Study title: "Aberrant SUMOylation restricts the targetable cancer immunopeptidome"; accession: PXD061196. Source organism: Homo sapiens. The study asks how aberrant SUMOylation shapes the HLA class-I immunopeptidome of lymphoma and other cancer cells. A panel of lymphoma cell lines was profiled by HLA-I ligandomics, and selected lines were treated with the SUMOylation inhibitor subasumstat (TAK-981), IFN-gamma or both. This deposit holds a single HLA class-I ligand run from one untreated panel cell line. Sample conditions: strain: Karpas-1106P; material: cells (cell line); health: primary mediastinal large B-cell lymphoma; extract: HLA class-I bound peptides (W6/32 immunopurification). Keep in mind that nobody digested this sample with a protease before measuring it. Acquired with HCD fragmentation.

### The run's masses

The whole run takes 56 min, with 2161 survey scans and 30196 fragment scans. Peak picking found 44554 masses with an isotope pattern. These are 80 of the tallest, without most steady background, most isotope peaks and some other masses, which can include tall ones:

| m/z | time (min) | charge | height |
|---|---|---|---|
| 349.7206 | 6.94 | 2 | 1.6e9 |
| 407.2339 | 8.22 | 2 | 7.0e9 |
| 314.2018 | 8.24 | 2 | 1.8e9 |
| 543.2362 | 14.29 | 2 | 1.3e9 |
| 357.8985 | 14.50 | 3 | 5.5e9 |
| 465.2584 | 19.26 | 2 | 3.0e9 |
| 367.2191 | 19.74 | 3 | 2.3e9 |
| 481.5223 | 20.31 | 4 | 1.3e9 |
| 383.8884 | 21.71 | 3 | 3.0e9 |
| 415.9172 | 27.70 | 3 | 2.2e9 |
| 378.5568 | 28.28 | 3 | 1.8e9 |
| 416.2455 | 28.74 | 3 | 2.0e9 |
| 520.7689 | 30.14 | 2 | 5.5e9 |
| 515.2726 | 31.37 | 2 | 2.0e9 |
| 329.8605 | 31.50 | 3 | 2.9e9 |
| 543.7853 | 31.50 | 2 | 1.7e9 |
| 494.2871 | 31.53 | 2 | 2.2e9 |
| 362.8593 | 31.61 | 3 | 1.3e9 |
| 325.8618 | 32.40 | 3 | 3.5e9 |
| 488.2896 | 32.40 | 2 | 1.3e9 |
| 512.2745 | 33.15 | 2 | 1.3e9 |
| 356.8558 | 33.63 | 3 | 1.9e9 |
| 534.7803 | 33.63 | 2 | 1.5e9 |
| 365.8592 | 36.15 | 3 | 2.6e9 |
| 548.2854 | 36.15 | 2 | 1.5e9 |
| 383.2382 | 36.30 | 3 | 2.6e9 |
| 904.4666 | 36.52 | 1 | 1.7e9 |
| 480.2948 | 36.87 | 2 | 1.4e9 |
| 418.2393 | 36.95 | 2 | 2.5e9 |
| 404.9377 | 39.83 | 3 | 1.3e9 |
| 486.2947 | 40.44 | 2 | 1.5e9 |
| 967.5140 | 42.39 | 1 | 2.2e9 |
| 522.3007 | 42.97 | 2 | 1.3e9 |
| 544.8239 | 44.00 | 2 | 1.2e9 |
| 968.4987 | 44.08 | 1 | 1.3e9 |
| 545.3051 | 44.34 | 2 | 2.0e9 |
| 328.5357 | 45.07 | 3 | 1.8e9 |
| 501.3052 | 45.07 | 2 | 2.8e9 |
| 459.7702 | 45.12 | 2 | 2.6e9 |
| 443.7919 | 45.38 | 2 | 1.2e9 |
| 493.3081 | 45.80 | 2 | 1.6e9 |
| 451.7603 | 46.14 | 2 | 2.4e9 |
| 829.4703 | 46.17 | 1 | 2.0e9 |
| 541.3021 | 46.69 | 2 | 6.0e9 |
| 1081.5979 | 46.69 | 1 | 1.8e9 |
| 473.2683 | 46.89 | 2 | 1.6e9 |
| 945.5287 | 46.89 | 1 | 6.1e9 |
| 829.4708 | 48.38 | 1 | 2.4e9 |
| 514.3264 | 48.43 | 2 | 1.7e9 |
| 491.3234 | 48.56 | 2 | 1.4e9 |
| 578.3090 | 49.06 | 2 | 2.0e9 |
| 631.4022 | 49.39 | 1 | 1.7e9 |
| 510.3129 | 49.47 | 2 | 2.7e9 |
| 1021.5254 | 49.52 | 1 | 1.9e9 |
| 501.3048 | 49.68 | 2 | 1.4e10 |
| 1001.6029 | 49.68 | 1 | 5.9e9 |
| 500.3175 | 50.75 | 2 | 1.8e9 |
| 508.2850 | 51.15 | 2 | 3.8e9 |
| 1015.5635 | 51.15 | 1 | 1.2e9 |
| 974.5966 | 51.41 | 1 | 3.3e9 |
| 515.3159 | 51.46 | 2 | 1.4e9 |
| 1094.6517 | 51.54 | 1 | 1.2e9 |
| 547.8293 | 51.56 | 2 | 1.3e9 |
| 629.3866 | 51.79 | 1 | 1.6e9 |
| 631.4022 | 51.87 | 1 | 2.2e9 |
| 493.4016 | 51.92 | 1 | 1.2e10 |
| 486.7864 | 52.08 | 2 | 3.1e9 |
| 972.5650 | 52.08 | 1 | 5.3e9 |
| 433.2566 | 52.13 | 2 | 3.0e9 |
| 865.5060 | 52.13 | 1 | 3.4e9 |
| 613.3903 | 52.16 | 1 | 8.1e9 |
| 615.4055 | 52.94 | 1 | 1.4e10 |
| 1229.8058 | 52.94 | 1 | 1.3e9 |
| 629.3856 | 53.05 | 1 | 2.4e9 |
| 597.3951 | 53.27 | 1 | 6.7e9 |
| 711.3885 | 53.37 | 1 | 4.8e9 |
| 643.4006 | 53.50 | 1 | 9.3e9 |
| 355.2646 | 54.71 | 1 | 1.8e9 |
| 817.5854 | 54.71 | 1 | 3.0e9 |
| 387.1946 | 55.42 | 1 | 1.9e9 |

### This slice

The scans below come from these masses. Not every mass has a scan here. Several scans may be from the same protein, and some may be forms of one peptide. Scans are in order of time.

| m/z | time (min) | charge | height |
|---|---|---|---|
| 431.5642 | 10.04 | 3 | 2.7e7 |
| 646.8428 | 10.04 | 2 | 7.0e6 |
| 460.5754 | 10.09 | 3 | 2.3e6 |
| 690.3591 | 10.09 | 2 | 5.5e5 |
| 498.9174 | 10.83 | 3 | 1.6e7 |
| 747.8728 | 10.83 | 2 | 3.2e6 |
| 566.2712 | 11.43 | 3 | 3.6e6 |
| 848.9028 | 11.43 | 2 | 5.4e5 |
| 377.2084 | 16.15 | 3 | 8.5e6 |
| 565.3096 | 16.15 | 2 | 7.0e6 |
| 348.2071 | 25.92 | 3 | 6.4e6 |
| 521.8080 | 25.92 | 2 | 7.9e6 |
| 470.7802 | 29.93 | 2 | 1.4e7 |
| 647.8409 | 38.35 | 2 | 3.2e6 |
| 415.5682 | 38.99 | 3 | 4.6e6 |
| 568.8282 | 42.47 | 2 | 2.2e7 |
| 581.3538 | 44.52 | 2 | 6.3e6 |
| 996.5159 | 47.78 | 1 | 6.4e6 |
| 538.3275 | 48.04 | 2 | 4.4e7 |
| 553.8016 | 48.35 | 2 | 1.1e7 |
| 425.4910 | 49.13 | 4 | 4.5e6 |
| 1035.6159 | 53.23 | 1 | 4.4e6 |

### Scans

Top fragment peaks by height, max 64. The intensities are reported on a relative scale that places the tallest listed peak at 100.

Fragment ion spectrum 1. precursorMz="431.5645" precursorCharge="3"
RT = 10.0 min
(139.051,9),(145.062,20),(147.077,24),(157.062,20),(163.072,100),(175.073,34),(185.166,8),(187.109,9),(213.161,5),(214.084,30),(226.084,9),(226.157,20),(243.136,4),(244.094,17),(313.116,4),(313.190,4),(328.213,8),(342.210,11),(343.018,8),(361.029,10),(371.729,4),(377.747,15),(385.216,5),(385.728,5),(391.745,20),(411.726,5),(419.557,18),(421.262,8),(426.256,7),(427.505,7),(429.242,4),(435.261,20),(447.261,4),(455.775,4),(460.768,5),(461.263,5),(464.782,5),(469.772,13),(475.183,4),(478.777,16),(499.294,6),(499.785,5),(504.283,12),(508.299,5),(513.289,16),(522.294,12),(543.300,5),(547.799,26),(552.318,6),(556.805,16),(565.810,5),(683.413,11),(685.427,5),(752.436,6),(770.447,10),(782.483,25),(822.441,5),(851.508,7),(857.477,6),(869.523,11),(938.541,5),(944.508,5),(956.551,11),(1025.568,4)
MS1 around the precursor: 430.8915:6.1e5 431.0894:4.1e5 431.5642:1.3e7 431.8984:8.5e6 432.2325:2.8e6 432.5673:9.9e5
Shortlist:
1) PKSKELVSSSSSG (prob. 99%)
Protein: Activated RNA polymerase II transcriptional coactivator p15 (SUB1, P53999)
Explained peaks: y2 = 163.072, b2 = 226.157, b3 = 313.190, b6 = 683.413, b6²⁺ = 342.210, b7 = 782.483, b7²⁺ = 391.745, b8 = 869.523, b8²⁺ = 435.261, b9 = 956.551, b9²⁺ = 478.777, b10²⁺ = 522.294, b11²⁺ = 565.810, y2-H2O = 145.062, b5-H2O = 552.318, b8-H2O = 851.508, b8-H2O²⁺ = 426.256, b9-H2O = 938.541, b9-H2O²⁺ = 469.772, b10-H2O = 1025.568, b10-H2O²⁺ = 513.289, b11-H2O²⁺ = 556.805, SS-CO internal = 147.077, SS-H2O internal = 157.062, SS internal = 175.073, LV-CO internal = 185.166, VS internal = 187.109, LV internal = 213.161, EL internal = 243.136

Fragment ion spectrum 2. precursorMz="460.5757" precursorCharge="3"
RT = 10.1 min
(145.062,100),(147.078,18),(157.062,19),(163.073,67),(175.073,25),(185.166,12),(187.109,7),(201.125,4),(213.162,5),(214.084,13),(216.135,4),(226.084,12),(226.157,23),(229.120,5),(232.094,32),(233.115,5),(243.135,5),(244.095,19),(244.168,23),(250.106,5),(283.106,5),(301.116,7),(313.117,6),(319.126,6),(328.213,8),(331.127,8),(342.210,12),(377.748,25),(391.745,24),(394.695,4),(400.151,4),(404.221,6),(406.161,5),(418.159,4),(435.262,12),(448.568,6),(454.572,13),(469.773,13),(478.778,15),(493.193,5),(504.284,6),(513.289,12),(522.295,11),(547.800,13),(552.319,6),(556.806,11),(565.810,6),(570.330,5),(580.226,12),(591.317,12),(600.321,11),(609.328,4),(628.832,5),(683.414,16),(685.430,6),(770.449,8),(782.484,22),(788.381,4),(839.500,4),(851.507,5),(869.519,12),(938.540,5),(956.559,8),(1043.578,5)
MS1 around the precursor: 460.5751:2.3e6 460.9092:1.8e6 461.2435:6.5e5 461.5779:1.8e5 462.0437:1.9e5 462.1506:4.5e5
Against scan 1, the neutral mass is about 87.03 Da heavier. Shared peaks include that scan's b6²⁺, b7, b7²⁺, b8, b8²⁺, b9²⁺, b10²⁺ and b11²⁺. Moved by the same mass: scan 1's b9 to 1043.578 (b10 here), y2 to 250.106 (y3 here).
Shortlist:
1) PKSKELVSSSSSGS (prob. 99%)
Protein: Activated RNA polymerase II transcriptional coactivator p15 (SUB1, P53999)
Explained peaks: y2 = 163.073, y3 = 250.106, b2 = 226.157, b5 = 570.330, b6 = 683.414, b6²⁺ = 342.210, b7 = 782.484, b7²⁺ = 391.745, b8 = 869.519, b8²⁺ = 435.262, b9²⁺ = 478.778, b10 = 1043.578, b10²⁺ = 522.295, b11²⁺ = 565.810, b12²⁺ = 609.328, y2-H2O = 145.062, y3-H2O = 232.094, y4-H2O = 319.126, y5-H2O = 406.161, y6-H2O = 493.193, y7-H2O = 580.226, b5-H2O = 552.319, b8-H2O = 851.507, b9-H2O = 938.540, b9-H2O²⁺ = 469.773, b10-H2O²⁺ = 513.289, b11-H2O²⁺ = 556.806, b12-H2O²⁺ = 600.321, b13-H2O²⁺ = 628.832, p-H2O³⁺ = 454.572, SS-CO internal = 147.078, SS-H2O internal = 157.062, SS internal = 175.073, LV-CO internal = 185.166, VS internal = 187.109, LV internal = 213.162, KS internal = 216.135, EL internal = 243.135

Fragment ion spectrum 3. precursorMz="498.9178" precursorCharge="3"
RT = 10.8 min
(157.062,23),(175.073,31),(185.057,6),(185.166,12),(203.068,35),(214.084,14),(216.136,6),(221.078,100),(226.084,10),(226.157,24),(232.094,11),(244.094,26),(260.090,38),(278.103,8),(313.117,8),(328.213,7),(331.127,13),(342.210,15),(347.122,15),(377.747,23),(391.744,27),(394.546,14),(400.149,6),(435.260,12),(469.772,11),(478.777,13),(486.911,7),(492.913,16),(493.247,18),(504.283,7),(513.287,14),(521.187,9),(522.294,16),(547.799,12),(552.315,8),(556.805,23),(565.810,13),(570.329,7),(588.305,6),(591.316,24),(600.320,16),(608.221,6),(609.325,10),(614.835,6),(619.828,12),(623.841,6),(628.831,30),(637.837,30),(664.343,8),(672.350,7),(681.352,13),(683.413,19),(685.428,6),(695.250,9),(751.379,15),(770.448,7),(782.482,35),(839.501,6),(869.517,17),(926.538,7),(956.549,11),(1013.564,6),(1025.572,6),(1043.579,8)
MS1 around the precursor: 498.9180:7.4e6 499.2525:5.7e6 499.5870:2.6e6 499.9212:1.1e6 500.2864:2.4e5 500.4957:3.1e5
Compared with scan 2, the neutral mass is about 115.03 Da heavier. Shared peaks include that scan's b7²⁺, b8, b8²⁺, b9²⁺, b10, b10²⁺, b11²⁺ and b12²⁺. Shifted by that mass: that scan's y2 to 278.103 (y3 here).
Shortlist:
1) PKSKELVSSSSSGSD (prob. 99%)
Protein: Activated RNA polymerase II transcriptional coactivator p15 (SUB1, P53999)
Explained peaks: y2 = 221.078, y3 = 278.103, b2 = 226.157, b5 = 570.329, b6 = 683.413, b6²⁺ = 342.210, b7 = 782.482, b7²⁺ = 391.744, b8 = 869.517, b8²⁺ = 435.260, b9 = 956.549, b9²⁺ = 478.777, b10 = 1043.579, b10²⁺ = 522.294, b11²⁺ = 565.810, b12²⁺ = 609.325, b13²⁺ = 637.837, b14²⁺ = 681.352, y2-H2O = 203.068, y3-H2O = 260.090, y4-H2O = 347.122, y6-H2O = 521.187, y7-H2O = 608.221, y8-H2O = 695.250, b5-H2O = 552.315, b9-H2O²⁺ = 469.772, b10-H2O = 1025.572, b10-H2O²⁺ = 513.287, b11-H2O²⁺ = 556.805, b12-H2O²⁺ = 600.320, b13-H2O²⁺ = 628.831, b14-H2O²⁺ = 672.350, p-H2O³⁺ = 492.913, p-NH3³⁺ = 493.247, SS-H2O internal = 157.062, SS internal = 175.073, SSG-H2O internal = 214.084, KS internal = 216.136, SSG internal = 232.094

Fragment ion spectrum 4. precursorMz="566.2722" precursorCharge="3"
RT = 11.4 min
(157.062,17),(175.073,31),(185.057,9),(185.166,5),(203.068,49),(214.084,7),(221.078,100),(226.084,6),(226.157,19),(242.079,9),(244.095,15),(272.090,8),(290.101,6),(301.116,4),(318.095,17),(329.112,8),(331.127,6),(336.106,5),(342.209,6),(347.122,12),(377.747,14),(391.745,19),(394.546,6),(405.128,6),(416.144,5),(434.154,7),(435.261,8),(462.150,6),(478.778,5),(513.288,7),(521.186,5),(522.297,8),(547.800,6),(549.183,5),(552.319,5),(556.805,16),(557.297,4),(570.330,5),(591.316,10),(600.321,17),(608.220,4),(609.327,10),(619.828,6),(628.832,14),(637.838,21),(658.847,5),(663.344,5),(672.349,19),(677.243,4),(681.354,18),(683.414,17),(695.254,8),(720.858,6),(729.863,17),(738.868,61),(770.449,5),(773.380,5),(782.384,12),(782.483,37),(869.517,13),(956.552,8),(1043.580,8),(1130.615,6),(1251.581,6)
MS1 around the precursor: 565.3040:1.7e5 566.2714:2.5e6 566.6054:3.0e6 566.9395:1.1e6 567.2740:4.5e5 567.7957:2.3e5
Relative to scan 3, this peptide measures about 202.06 Da heavier. The peaks in common include that scan's b9, b9²⁺, b10, b10²⁺, b12²⁺, b13²⁺, b14²⁺ and y2.
Shortlist:
1) PKSKELVSSSSSGSDSD (prob. 99%)
Protein: Activated RNA polymerase II transcriptional coactivator p15 (SUB1, P53999)
Explained peaks: y2 = 221.078, y3 = 336.106, b2 = 226.157, b5 = 570.330, b6 = 683.414, b6²⁺ = 342.209, b7 = 782.483, b7²⁺ = 391.745, b8 = 869.517, b8²⁺ = 435.261, b9 = 956.552, b9²⁺ = 478.778, b10 = 1043.580, b10²⁺ = 522.297, b11 = 1130.615, b12²⁺ = 609.327, b13²⁺ = 637.838, b14²⁺ = 681.354, b15²⁺ = 738.868, b16²⁺ = 782.384, y2-H2O = 203.068, y3-H2O = 318.095, y4-H2O = 405.128, y5-H2O = 462.150, y6-H2O = 549.183, b5-H2O = 552.319, b10-H2O²⁺ = 513.288, b11-H2O²⁺ = 556.805, b11-NH3²⁺ = 557.297, b12-H2O²⁺ = 600.321, b13-H2O²⁺ = 628.832, b14-H2O²⁺ = 672.349, b15-H2O²⁺ = 729.863, b16-H2O²⁺ = 773.380, SS-H2O internal = 157.062, SS internal = 175.073, SDS-H2O internal = 272.090, SDS internal = 290.101, SGSD internal = 347.122

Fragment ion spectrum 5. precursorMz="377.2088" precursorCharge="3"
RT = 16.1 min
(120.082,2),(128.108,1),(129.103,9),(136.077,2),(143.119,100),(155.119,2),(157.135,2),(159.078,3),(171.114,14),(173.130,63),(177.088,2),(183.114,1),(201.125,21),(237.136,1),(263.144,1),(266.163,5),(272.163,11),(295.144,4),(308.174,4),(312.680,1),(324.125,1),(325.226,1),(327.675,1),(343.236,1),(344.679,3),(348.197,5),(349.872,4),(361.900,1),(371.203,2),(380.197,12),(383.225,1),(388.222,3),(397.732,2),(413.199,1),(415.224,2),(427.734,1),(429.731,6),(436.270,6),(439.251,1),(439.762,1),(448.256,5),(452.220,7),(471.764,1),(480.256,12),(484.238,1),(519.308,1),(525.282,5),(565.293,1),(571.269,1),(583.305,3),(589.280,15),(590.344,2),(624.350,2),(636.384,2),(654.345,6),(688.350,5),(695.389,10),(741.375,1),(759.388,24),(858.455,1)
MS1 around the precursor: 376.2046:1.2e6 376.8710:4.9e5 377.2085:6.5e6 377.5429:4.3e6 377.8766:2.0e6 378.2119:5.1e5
Shortlist:
1) GITVAVHKM[Oxidation]AS (prob. 99%)
Protein: Ragulator complex protein LAMTOR5 (LAMTOR5, O43504)
Explained peaks: y2 = 177.088, y3 = 324.125, y4 = 452.220, y5 = 589.280, y5²⁺ = 295.144, y6 = 688.350, y6²⁺ = 344.679, y7 = 759.388, y7²⁺ = 380.197, y8 = 858.455, y8²⁺ = 429.731, y9²⁺ = 480.256, b2 = 171.114, b3 = 272.163, y2-H2O = 159.078, y4-CH4SO = 388.222, y5-CH4SO = 525.282, y5-H2O = 571.269, y5-CH4SO²⁺ = 263.144, y6-CH4SO = 624.350, y6-CH4SO²⁺ = 312.680, y7-CH4SO = 695.389, y7-H2O = 741.375, y7-CH4SO²⁺ = 348.197, y8-CH4SO²⁺ = 397.732, y9-CH4SO²⁺ = 448.256, a2 = 143.119, p-H2O³⁺ = 371.203, TV-CO internal = 173.130, TV-H2O internal = 183.114, TV internal = 201.125, VH internal = 237.136, HK internal = 266.163, AVH internal = 308.174, HKM[Oxidation] internal = 413.199, AVHK internal = 436.270, HKM[Oxidation]A internal = 484.238

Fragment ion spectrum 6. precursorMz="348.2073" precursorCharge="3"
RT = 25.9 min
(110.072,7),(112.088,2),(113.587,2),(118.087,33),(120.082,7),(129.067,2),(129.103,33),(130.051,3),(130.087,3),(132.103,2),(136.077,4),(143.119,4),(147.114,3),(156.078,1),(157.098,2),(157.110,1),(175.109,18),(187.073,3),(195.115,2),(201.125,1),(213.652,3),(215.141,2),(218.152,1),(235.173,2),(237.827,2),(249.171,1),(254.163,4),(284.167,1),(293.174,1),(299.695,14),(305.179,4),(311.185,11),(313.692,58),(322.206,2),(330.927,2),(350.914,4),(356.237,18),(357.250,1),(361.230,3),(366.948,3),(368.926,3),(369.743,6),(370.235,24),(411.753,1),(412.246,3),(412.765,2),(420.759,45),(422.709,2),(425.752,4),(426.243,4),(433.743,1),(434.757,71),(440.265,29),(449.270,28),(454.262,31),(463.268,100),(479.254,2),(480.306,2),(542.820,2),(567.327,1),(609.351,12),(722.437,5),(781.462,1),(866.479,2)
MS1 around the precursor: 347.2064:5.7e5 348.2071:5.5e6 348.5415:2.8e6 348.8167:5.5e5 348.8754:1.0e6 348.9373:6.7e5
Shortlist:
1) RLRAEIEGV (prob. 99%)
Protein: Keratin, type II cytoskeletal 3 (KRT3, P12035) (or a close relative), a common contaminant
Explained peaks: y1 = 118.087, y2 = 175.109, b3²⁺ = 213.652, b4²⁺ = 249.171, b5²⁺ = 313.692, b6²⁺ = 370.235, b7²⁺ = 434.757, b8²⁺ = 463.268, y2-H2O = 157.098, b4-NH3 = 480.306, b5-NH3 = 609.351, b5-NH3²⁺ = 305.179, b6-NH3 = 722.437, b6-H2O²⁺ = 361.230, b7-H2O²⁺ = 425.752, b7-NH3²⁺ = 426.243, b8-H2O²⁺ = 454.262, EG internal = 187.073, immonium R-NH3 = 112.088

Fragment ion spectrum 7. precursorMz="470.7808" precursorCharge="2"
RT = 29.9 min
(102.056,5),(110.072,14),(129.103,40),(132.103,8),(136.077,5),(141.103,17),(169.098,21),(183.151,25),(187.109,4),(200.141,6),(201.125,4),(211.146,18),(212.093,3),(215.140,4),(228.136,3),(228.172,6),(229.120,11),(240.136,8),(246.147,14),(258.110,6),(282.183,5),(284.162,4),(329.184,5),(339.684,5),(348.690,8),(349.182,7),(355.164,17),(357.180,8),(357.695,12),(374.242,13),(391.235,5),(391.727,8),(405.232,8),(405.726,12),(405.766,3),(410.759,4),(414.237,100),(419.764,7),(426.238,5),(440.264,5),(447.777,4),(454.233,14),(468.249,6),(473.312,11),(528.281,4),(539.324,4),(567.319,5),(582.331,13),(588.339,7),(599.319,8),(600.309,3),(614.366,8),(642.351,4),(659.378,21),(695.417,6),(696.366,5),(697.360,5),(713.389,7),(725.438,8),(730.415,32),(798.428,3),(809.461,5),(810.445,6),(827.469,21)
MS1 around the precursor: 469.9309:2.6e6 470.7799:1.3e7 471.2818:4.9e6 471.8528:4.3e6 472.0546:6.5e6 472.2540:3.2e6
Shortlist:
1) LPAADVKNI (prob. 99%)
Protein: Vacuolar protein sorting-associated protein 33A (VPS33A, Q96AX1)
Explained peaks: y1 = 132.103, y2 = 246.147, y3 = 374.242, y4 = 473.312, y5 = 588.339, y6 = 659.378, y7 = 730.415, y8 = 827.469, y8²⁺ = 414.237, b2 = 211.146, b3 = 282.183, b5 = 468.249, b6 = 567.319, b7 = 695.417, b8 = 809.461, b8²⁺ = 405.232, y2-H2O = 228.136, y2-NH3 = 229.120, y6-NH3 = 642.351, y7-NH3 = 713.389, y8-NH3 = 810.445, y8-NH3²⁺ = 405.726, a2 = 183.151, a6 = 539.324, PA-CO internal = 141.103, PA internal = 169.098, VK internal = 228.172, PAA internal = 240.136, AAD internal = 258.110, PAAD internal = 355.164, AADV internal = 357.180, PAADV internal = 454.233, PAADVK internal = 582.331

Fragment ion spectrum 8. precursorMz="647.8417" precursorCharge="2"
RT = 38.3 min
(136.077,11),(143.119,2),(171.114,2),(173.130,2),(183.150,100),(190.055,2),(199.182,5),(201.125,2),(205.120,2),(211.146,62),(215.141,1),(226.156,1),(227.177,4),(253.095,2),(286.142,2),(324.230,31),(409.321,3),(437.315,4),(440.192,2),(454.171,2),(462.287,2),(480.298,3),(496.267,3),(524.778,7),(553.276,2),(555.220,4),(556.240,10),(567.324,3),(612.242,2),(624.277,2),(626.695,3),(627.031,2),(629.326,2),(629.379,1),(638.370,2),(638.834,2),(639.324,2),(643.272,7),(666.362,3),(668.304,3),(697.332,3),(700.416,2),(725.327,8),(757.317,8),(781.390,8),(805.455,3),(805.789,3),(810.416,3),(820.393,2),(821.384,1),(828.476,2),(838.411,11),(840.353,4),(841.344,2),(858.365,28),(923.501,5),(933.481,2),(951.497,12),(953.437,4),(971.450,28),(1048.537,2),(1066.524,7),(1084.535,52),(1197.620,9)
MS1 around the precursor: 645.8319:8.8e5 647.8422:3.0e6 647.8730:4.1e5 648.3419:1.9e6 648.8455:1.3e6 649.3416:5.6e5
Shortlist:
1) PILLTNSHDGLD (prob. 99%)
Protein: Proteasome activator complex subunit 3 (PSME3, P61289)
Explained peaks: y5 = 556.240, y6 = 643.272, y7 = 757.317, y8 = 858.365, y9 = 971.450, y10 = 1084.535, y11 = 1197.620, b2 = 211.146, b3 = 324.230, b4 = 437.315, b9²⁺ = 496.267, b10²⁺ = 524.778, y3-H2O = 286.142, y8-H2O = 840.353, y8-NH3 = 841.344, y9-H2O = 953.437, y10-H2O = 1066.524, a2 = 183.150, a4 = 409.321, p-H2O²⁺ = 638.834, p-NH3²⁺ = 639.324, GL-CO internal = 143.119, GL internal = 171.114, IL-CO internal = 199.182, LT internal = 215.141, IL internal = 227.177, HD internal = 253.095, TNSH internal = 440.192, NSHD internal = 454.171

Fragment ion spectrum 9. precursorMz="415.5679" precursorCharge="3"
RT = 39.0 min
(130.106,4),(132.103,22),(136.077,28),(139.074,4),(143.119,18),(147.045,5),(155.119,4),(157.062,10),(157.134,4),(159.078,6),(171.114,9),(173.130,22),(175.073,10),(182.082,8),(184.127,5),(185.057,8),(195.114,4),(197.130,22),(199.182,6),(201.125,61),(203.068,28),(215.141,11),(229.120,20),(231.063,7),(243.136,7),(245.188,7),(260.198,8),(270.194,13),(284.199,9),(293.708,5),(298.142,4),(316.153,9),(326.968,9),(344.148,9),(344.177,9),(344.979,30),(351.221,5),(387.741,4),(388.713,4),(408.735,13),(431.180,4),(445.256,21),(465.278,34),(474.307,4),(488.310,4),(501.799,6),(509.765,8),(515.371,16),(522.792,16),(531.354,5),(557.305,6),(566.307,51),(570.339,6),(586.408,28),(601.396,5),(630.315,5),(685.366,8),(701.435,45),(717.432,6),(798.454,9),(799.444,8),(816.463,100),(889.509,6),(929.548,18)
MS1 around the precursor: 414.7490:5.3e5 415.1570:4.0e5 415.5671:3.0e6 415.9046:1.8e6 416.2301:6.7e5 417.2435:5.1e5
Shortlist:
1) ISDIDDAVRKL (prob. 99%)
Protein: Activated RNA polymerase II transcriptional coactivator p15 (SUB1, P53999)
Explained peaks: y1 = 132.103, y2 = 260.198, y4 = 515.371, y5 = 586.408, y5²⁺ = 293.708, y6 = 701.435, y6²⁺ = 351.221, y7 = 816.463, y7²⁺ = 408.735, y8 = 929.548, y8²⁺ = 465.278, y9²⁺ = 522.792, y10²⁺ = 566.307, b2 = 201.125, b3 = 316.153, b10²⁺ = 557.305, y7-H2O = 798.454, y7-NH3 = 799.444, b3-H2O = 298.142, a2 = 173.130, AV-CO internal = 143.119, AV internal = 171.114, SD-CO internal = 175.073, SD-H2O internal = 185.057, SD internal = 203.068, DI internal = 229.120, DD internal = 231.063, DID internal = 344.148, SDID internal = 431.180

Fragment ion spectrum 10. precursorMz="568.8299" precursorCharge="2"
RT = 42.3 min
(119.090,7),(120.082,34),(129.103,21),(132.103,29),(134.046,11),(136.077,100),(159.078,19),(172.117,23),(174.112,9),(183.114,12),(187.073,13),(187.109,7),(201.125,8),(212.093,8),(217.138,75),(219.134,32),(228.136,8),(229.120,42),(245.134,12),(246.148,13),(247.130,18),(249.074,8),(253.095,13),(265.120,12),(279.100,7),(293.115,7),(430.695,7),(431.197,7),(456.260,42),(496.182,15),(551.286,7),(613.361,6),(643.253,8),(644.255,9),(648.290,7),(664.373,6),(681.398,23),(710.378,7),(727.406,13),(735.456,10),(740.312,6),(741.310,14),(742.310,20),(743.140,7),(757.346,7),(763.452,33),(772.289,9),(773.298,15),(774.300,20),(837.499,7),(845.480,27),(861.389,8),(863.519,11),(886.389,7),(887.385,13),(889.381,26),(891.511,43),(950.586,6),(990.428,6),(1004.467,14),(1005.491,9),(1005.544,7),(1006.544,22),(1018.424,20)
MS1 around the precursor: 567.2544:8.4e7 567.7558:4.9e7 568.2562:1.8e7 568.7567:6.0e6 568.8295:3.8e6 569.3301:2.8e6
Shortlist:
1) DALRPPLQNI (prob. 99%)
Protein: Cytoskeleton-associated protein 5 (CKAP5, Q14008)
Explained peaks: y1 = 132.103, y2 = 246.148, y6 = 681.398, y7 = 837.499, y8 = 950.586, b2 = 187.073, b4 = 456.260, b7 = 763.452, b8 = 891.511, y2-H2O = 228.136, y2-NH3 = 229.120, y6-NH3 = 664.373, a2 = 159.078, a7 = 735.456, a8 = 863.519

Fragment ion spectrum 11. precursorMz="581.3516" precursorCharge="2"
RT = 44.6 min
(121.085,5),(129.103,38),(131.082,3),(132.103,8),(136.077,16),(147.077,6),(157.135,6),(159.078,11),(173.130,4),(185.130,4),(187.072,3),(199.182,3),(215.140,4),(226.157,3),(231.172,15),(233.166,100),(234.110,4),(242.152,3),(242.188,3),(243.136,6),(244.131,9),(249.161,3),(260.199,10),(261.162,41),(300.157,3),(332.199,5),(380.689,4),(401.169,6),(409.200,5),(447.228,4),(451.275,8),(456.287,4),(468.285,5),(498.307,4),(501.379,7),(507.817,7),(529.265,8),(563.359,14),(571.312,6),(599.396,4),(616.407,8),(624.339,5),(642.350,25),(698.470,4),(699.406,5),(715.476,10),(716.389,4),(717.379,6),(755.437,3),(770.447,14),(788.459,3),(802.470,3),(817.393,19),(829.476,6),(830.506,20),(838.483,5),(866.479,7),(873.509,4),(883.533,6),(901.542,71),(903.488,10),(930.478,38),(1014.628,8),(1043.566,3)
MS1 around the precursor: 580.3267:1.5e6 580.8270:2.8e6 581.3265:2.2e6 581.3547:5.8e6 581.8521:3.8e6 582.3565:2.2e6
Shortlist:
1) FLADVDKLKL (prob. 99%)
Protein: Cytoskeleton-associated protein 5 (CKAP5, Q14008)
Explained peaks: y1 = 132.103, y2 = 260.199, y4 = 501.379, y5 = 616.407, y6 = 715.476, y7 = 830.506, y8 = 901.542, y8²⁺ = 451.275, y9 = 1014.628, y9²⁺ = 507.817, b2 = 261.162, b3 = 332.199, b4 = 447.228, y2-H2O = 242.188, y8-H2O = 883.533, a2 = 233.166, LA-CO internal = 157.135, AD-CO internal = 159.078, LA internal = 185.130, AD internal = 187.072, DK internal = 244.131, LAD internal = 300.157, ADVD internal = 401.169, VDKL internal = 456.287

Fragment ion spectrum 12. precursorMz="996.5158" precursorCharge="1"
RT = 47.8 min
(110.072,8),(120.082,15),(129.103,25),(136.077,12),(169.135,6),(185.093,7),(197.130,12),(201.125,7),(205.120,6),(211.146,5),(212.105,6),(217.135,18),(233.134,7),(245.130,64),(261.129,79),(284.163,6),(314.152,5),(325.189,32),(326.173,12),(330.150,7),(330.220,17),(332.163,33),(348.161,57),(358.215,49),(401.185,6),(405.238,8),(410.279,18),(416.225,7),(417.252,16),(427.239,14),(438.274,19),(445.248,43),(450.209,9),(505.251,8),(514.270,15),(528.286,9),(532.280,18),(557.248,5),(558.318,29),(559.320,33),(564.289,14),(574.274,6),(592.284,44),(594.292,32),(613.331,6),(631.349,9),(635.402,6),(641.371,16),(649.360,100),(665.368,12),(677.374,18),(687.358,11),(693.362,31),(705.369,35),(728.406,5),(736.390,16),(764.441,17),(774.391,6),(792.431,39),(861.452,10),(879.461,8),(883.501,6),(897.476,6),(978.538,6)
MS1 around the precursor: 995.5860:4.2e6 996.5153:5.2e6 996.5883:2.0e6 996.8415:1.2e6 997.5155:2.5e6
Shortlist:
1) M[Oxidation]LSPFISSV (prob. 99%)
Protein: BRISC and BRCA1-A complex member 2 (BABAM2, Q9NXR7)
Explained peaks: y2 = 205.120, y4 = 405.238, y6 = 649.360, y7 = 736.390, b2 = 261.129, b3 = 348.161, b5 = 592.284, b6 = 705.369, y6-H2O = 631.349, b2-CH4SO = 197.130, b3-CH4SO = 284.163, b5-CH4SO = 528.286, b5-H2O = 574.274, b6-CH4SO = 641.371, b6-H2O = 687.358, b7-CH4SO = 728.406, b7-H2O = 774.391, a2 = 233.134, a5 = 564.289, a6 = 677.374, SPF-H2O internal = 314.152, SPF internal = 332.163, PFI internal = 358.215, LSPF internal = 445.248, PFISS internal = 532.280, immonium F = 120.082

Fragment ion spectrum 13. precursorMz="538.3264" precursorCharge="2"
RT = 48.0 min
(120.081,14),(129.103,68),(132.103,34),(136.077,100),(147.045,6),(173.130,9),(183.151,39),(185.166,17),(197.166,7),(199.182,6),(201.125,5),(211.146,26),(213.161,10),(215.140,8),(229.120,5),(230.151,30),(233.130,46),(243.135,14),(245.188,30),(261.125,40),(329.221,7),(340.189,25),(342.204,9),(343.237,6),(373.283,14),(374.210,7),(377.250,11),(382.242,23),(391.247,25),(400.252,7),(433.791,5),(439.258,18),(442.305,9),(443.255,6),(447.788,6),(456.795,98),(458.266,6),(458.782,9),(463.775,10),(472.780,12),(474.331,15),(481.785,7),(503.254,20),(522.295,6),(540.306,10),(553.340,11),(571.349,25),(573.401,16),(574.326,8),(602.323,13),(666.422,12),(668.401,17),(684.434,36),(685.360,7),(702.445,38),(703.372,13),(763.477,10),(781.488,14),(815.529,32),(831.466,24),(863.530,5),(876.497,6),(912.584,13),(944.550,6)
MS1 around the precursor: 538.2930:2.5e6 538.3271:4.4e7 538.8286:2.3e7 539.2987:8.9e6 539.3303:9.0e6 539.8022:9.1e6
Shortlist:
1) YPLEVTKLI (prob. 99%)
Protein: General transcription and DNA repair factor IIH helicase subunit XPD (ERCC2, P18074)
Explained peaks: y1 = 132.103, y2 = 245.188, y3 = 373.283, y4 = 474.331, y5 = 573.401, y6 = 702.445, y7 = 815.529, y8 = 912.584, y8²⁺ = 456.795, b2 = 261.125, b3 = 374.210, b4 = 503.254, b5 = 602.323, b6 = 703.372, b7 = 831.466, b8 = 944.550, b8²⁺ = 472.780, y6-H2O = 684.434, y8-H2O²⁺ = 447.788, b6-H2O = 685.360, b8-H2O²⁺ = 463.775, a2 = 233.130, a5 = 574.326, VT-CO internal = 173.130, PL-CO internal = 183.151, VT internal = 201.125, PL internal = 211.146, LE-CO internal = 215.140, EV internal = 229.120, TK internal = 230.151, LE internal = 243.135, VTK internal = 329.221, PLE internal = 340.189, LEV internal = 342.204, TKL internal = 343.237, PLEV internal = 439.258, VTKL internal = 442.305, LEVT internal = 443.255, EVTK internal = 458.266, PLEVT internal = 540.306, PLEVTK internal = 668.401, immonium Y = 136.077

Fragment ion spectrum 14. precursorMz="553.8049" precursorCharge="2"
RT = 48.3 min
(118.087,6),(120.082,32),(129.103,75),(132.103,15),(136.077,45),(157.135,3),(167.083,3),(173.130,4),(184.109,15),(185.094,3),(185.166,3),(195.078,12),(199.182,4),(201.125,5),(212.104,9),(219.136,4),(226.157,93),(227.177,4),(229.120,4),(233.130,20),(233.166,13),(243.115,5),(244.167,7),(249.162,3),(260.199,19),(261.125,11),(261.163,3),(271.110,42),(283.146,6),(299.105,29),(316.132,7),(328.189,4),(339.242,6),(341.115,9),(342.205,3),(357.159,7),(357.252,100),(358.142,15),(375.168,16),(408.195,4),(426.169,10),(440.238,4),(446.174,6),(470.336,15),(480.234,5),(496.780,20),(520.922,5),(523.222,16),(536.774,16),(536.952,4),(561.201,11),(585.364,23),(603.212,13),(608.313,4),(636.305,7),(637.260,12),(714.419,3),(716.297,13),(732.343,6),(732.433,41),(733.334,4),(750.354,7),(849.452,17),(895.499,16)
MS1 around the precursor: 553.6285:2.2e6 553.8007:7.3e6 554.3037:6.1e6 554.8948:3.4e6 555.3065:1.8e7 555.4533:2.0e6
Shortlist:
1) NPYFDIPKI (prob. 90%)
Protein: Unconventional myosin-VI (MYO6, Q9UM54)
Explained peaks: y1 = 132.103, y2 = 260.199, y3 = 357.252, y4 = 470.336, y5 = 585.364, y6 = 732.433, y7 = 895.499, y8²⁺ = 496.780, b2 = 212.104, b3 = 375.168, b5 = 637.260, b6 = 750.354, y3-H2O = 339.242, y6-H2O = 714.419, b2-NH3 = 195.078, b3-H2O = 357.159, b3-NH3 = 358.142, b6-H2O = 732.343, a2 = 184.109, DI-CO internal = 201.125, PK internal = 226.157, DI internal = 229.120, PY-CO internal = 233.130, PY internal = 261.125, PYF internal = 408.195, YFD internal = 426.169, PYFD internal = 523.222, PYFDI internal = 636.305, immonium F = 120.082, immonium Y = 136.077

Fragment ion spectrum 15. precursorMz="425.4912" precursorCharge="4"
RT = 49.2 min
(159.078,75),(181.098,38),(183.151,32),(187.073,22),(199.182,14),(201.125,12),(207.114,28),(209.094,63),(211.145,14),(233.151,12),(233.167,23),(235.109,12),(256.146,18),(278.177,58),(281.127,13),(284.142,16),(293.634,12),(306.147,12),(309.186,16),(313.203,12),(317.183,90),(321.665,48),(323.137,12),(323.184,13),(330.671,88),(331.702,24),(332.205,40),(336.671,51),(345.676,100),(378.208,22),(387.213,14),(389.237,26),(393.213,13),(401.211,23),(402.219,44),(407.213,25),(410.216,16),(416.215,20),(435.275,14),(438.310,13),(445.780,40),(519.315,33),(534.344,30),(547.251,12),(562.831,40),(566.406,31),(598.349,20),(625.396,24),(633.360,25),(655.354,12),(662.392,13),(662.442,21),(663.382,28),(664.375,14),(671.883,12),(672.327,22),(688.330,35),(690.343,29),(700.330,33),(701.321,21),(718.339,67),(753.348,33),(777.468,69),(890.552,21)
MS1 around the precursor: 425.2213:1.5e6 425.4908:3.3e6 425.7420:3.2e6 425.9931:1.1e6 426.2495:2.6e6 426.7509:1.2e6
Shortlist:
1) NNKFASFIDKVRFL (prob. 99%)
Protein: Keratin, type II cytoskeletal 3 (KRT3, P12035) (or a close relative), a common contaminant
Explained peaks: y3 = 435.275, y4 = 534.344, y5 = 662.442, y6 = 777.468, y6²⁺ = 389.237, y7 = 890.552, y7²⁺ = 445.780, y8²⁺ = 519.315, y9²⁺ = 562.831, y10²⁺ = 598.349, y11²⁺ = 671.883

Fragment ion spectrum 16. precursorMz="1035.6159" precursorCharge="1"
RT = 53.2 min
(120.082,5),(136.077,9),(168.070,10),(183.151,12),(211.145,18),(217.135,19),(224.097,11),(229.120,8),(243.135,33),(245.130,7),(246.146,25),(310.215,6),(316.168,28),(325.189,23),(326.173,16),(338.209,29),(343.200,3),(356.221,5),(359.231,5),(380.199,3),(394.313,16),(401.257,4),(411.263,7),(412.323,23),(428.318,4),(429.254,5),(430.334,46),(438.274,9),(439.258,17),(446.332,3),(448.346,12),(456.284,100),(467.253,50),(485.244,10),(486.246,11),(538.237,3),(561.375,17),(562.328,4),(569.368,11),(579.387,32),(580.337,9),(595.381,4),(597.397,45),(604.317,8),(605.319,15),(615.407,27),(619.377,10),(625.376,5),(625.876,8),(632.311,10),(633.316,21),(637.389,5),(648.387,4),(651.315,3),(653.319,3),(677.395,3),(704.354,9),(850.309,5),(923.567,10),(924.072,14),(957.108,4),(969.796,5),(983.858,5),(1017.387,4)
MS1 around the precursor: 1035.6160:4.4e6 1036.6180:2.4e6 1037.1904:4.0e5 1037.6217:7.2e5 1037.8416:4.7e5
Shortlist:
1) [Gln->pyro-Glu]-QLLELPLNL (prob. 99%)
Protein: E1A-binding protein p400 (EP400, Q96L91)
Explained peaks: y2 = 246.146, y3 = 359.231, y4 = 456.284, y5 = 569.368, b3 = 338.209, b4 = 467.253, b5 = 580.337, b6 = 677.395, y4-H2O = 438.274, y4-NH3 = 439.258, b5-H2O = 562.328, a3 = 310.215, PLN internal = 325.189, LLE internal = 356.221

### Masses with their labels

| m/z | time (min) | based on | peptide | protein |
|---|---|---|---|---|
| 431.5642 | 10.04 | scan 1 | PKSKELVSSSSSG | SUB1 |
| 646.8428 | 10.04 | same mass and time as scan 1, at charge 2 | PKSKELVSSSSSG | SUB1 |
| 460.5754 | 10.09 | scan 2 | PKSKELVSSSSSGS | SUB1 |
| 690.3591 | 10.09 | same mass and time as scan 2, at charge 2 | PKSKELVSSSSSGS | SUB1 |
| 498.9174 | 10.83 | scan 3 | PKSKELVSSSSSGSD | SUB1 |
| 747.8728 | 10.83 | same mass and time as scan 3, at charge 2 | PKSKELVSSSSSGSD | SUB1 |
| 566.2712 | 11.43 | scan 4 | PKSKELVSSSSSGSDSD | SUB1 |
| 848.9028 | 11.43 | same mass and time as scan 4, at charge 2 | PKSKELVSSSSSGSDSD | SUB1 |
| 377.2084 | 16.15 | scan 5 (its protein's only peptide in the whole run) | GITVAVHKM[Oxidation]AS | LAMTOR5 (rests on one peptide) |
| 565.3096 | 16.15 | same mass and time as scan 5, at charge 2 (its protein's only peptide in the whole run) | GITVAVHKM[Oxidation]AS | LAMTOR5 (rests on one peptide) |
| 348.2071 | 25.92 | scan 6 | RLRAEIEGV | KRT3 (or a close relative), a contaminant |
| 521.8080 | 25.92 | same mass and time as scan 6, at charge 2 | RLRAEIEGV | KRT3 (or a close relative), a contaminant |
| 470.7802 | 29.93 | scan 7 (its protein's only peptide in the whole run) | LPAADVKNI | VPS33A (rests on one peptide) |
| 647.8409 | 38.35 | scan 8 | PILLTNSHDGLD | PSME3 |
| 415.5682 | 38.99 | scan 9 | ISDIDDAVRKL | SUB1 |
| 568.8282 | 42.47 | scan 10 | DALRPPLQNI | CKAP5 |
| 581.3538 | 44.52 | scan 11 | FLADVDKLKL | CKAP5 |
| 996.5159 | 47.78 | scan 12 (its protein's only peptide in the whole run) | M[Oxidation]LSPFISSV | BABAM2 (rests on one peptide) |
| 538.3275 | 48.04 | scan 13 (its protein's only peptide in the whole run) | YPLEVTKLI | ERCC2 (rests on one peptide) |
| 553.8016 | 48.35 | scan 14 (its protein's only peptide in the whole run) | NPYFDIPKI | MYO6 (rests on one peptide) |
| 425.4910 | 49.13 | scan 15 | NNKFASFIDKVRFL | KRT3 (or a close relative), a contaminant |
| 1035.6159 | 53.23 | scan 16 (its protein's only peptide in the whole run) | [Gln->pyro-Glu]-QLLELPLNL | EP400 (rests on one peptide) |

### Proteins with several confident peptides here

- Scans 1, 2, 3, 4 and 9: 5 peptides of Activated RNA polymerase II transcriptional coactivator p15 (SUB1, P53999). These scans cover residues 2-18 and 117-127 of its 127 residues.
- Scans 6 and 15: 2 peptides of Keratin, type II cytoskeletal 3 (KRT3, P12035), a common contaminant. These scans cover residues 206-219 and 427-435 of its 628 residues. 1 of the peptides could also come from a close relative.
- Scans 10 and 11: 2 peptides of Cytoskeleton-associated protein 5 (CKAP5, Q14008). These scans cover residues 197-206 and 478-487 of its 2032 residues.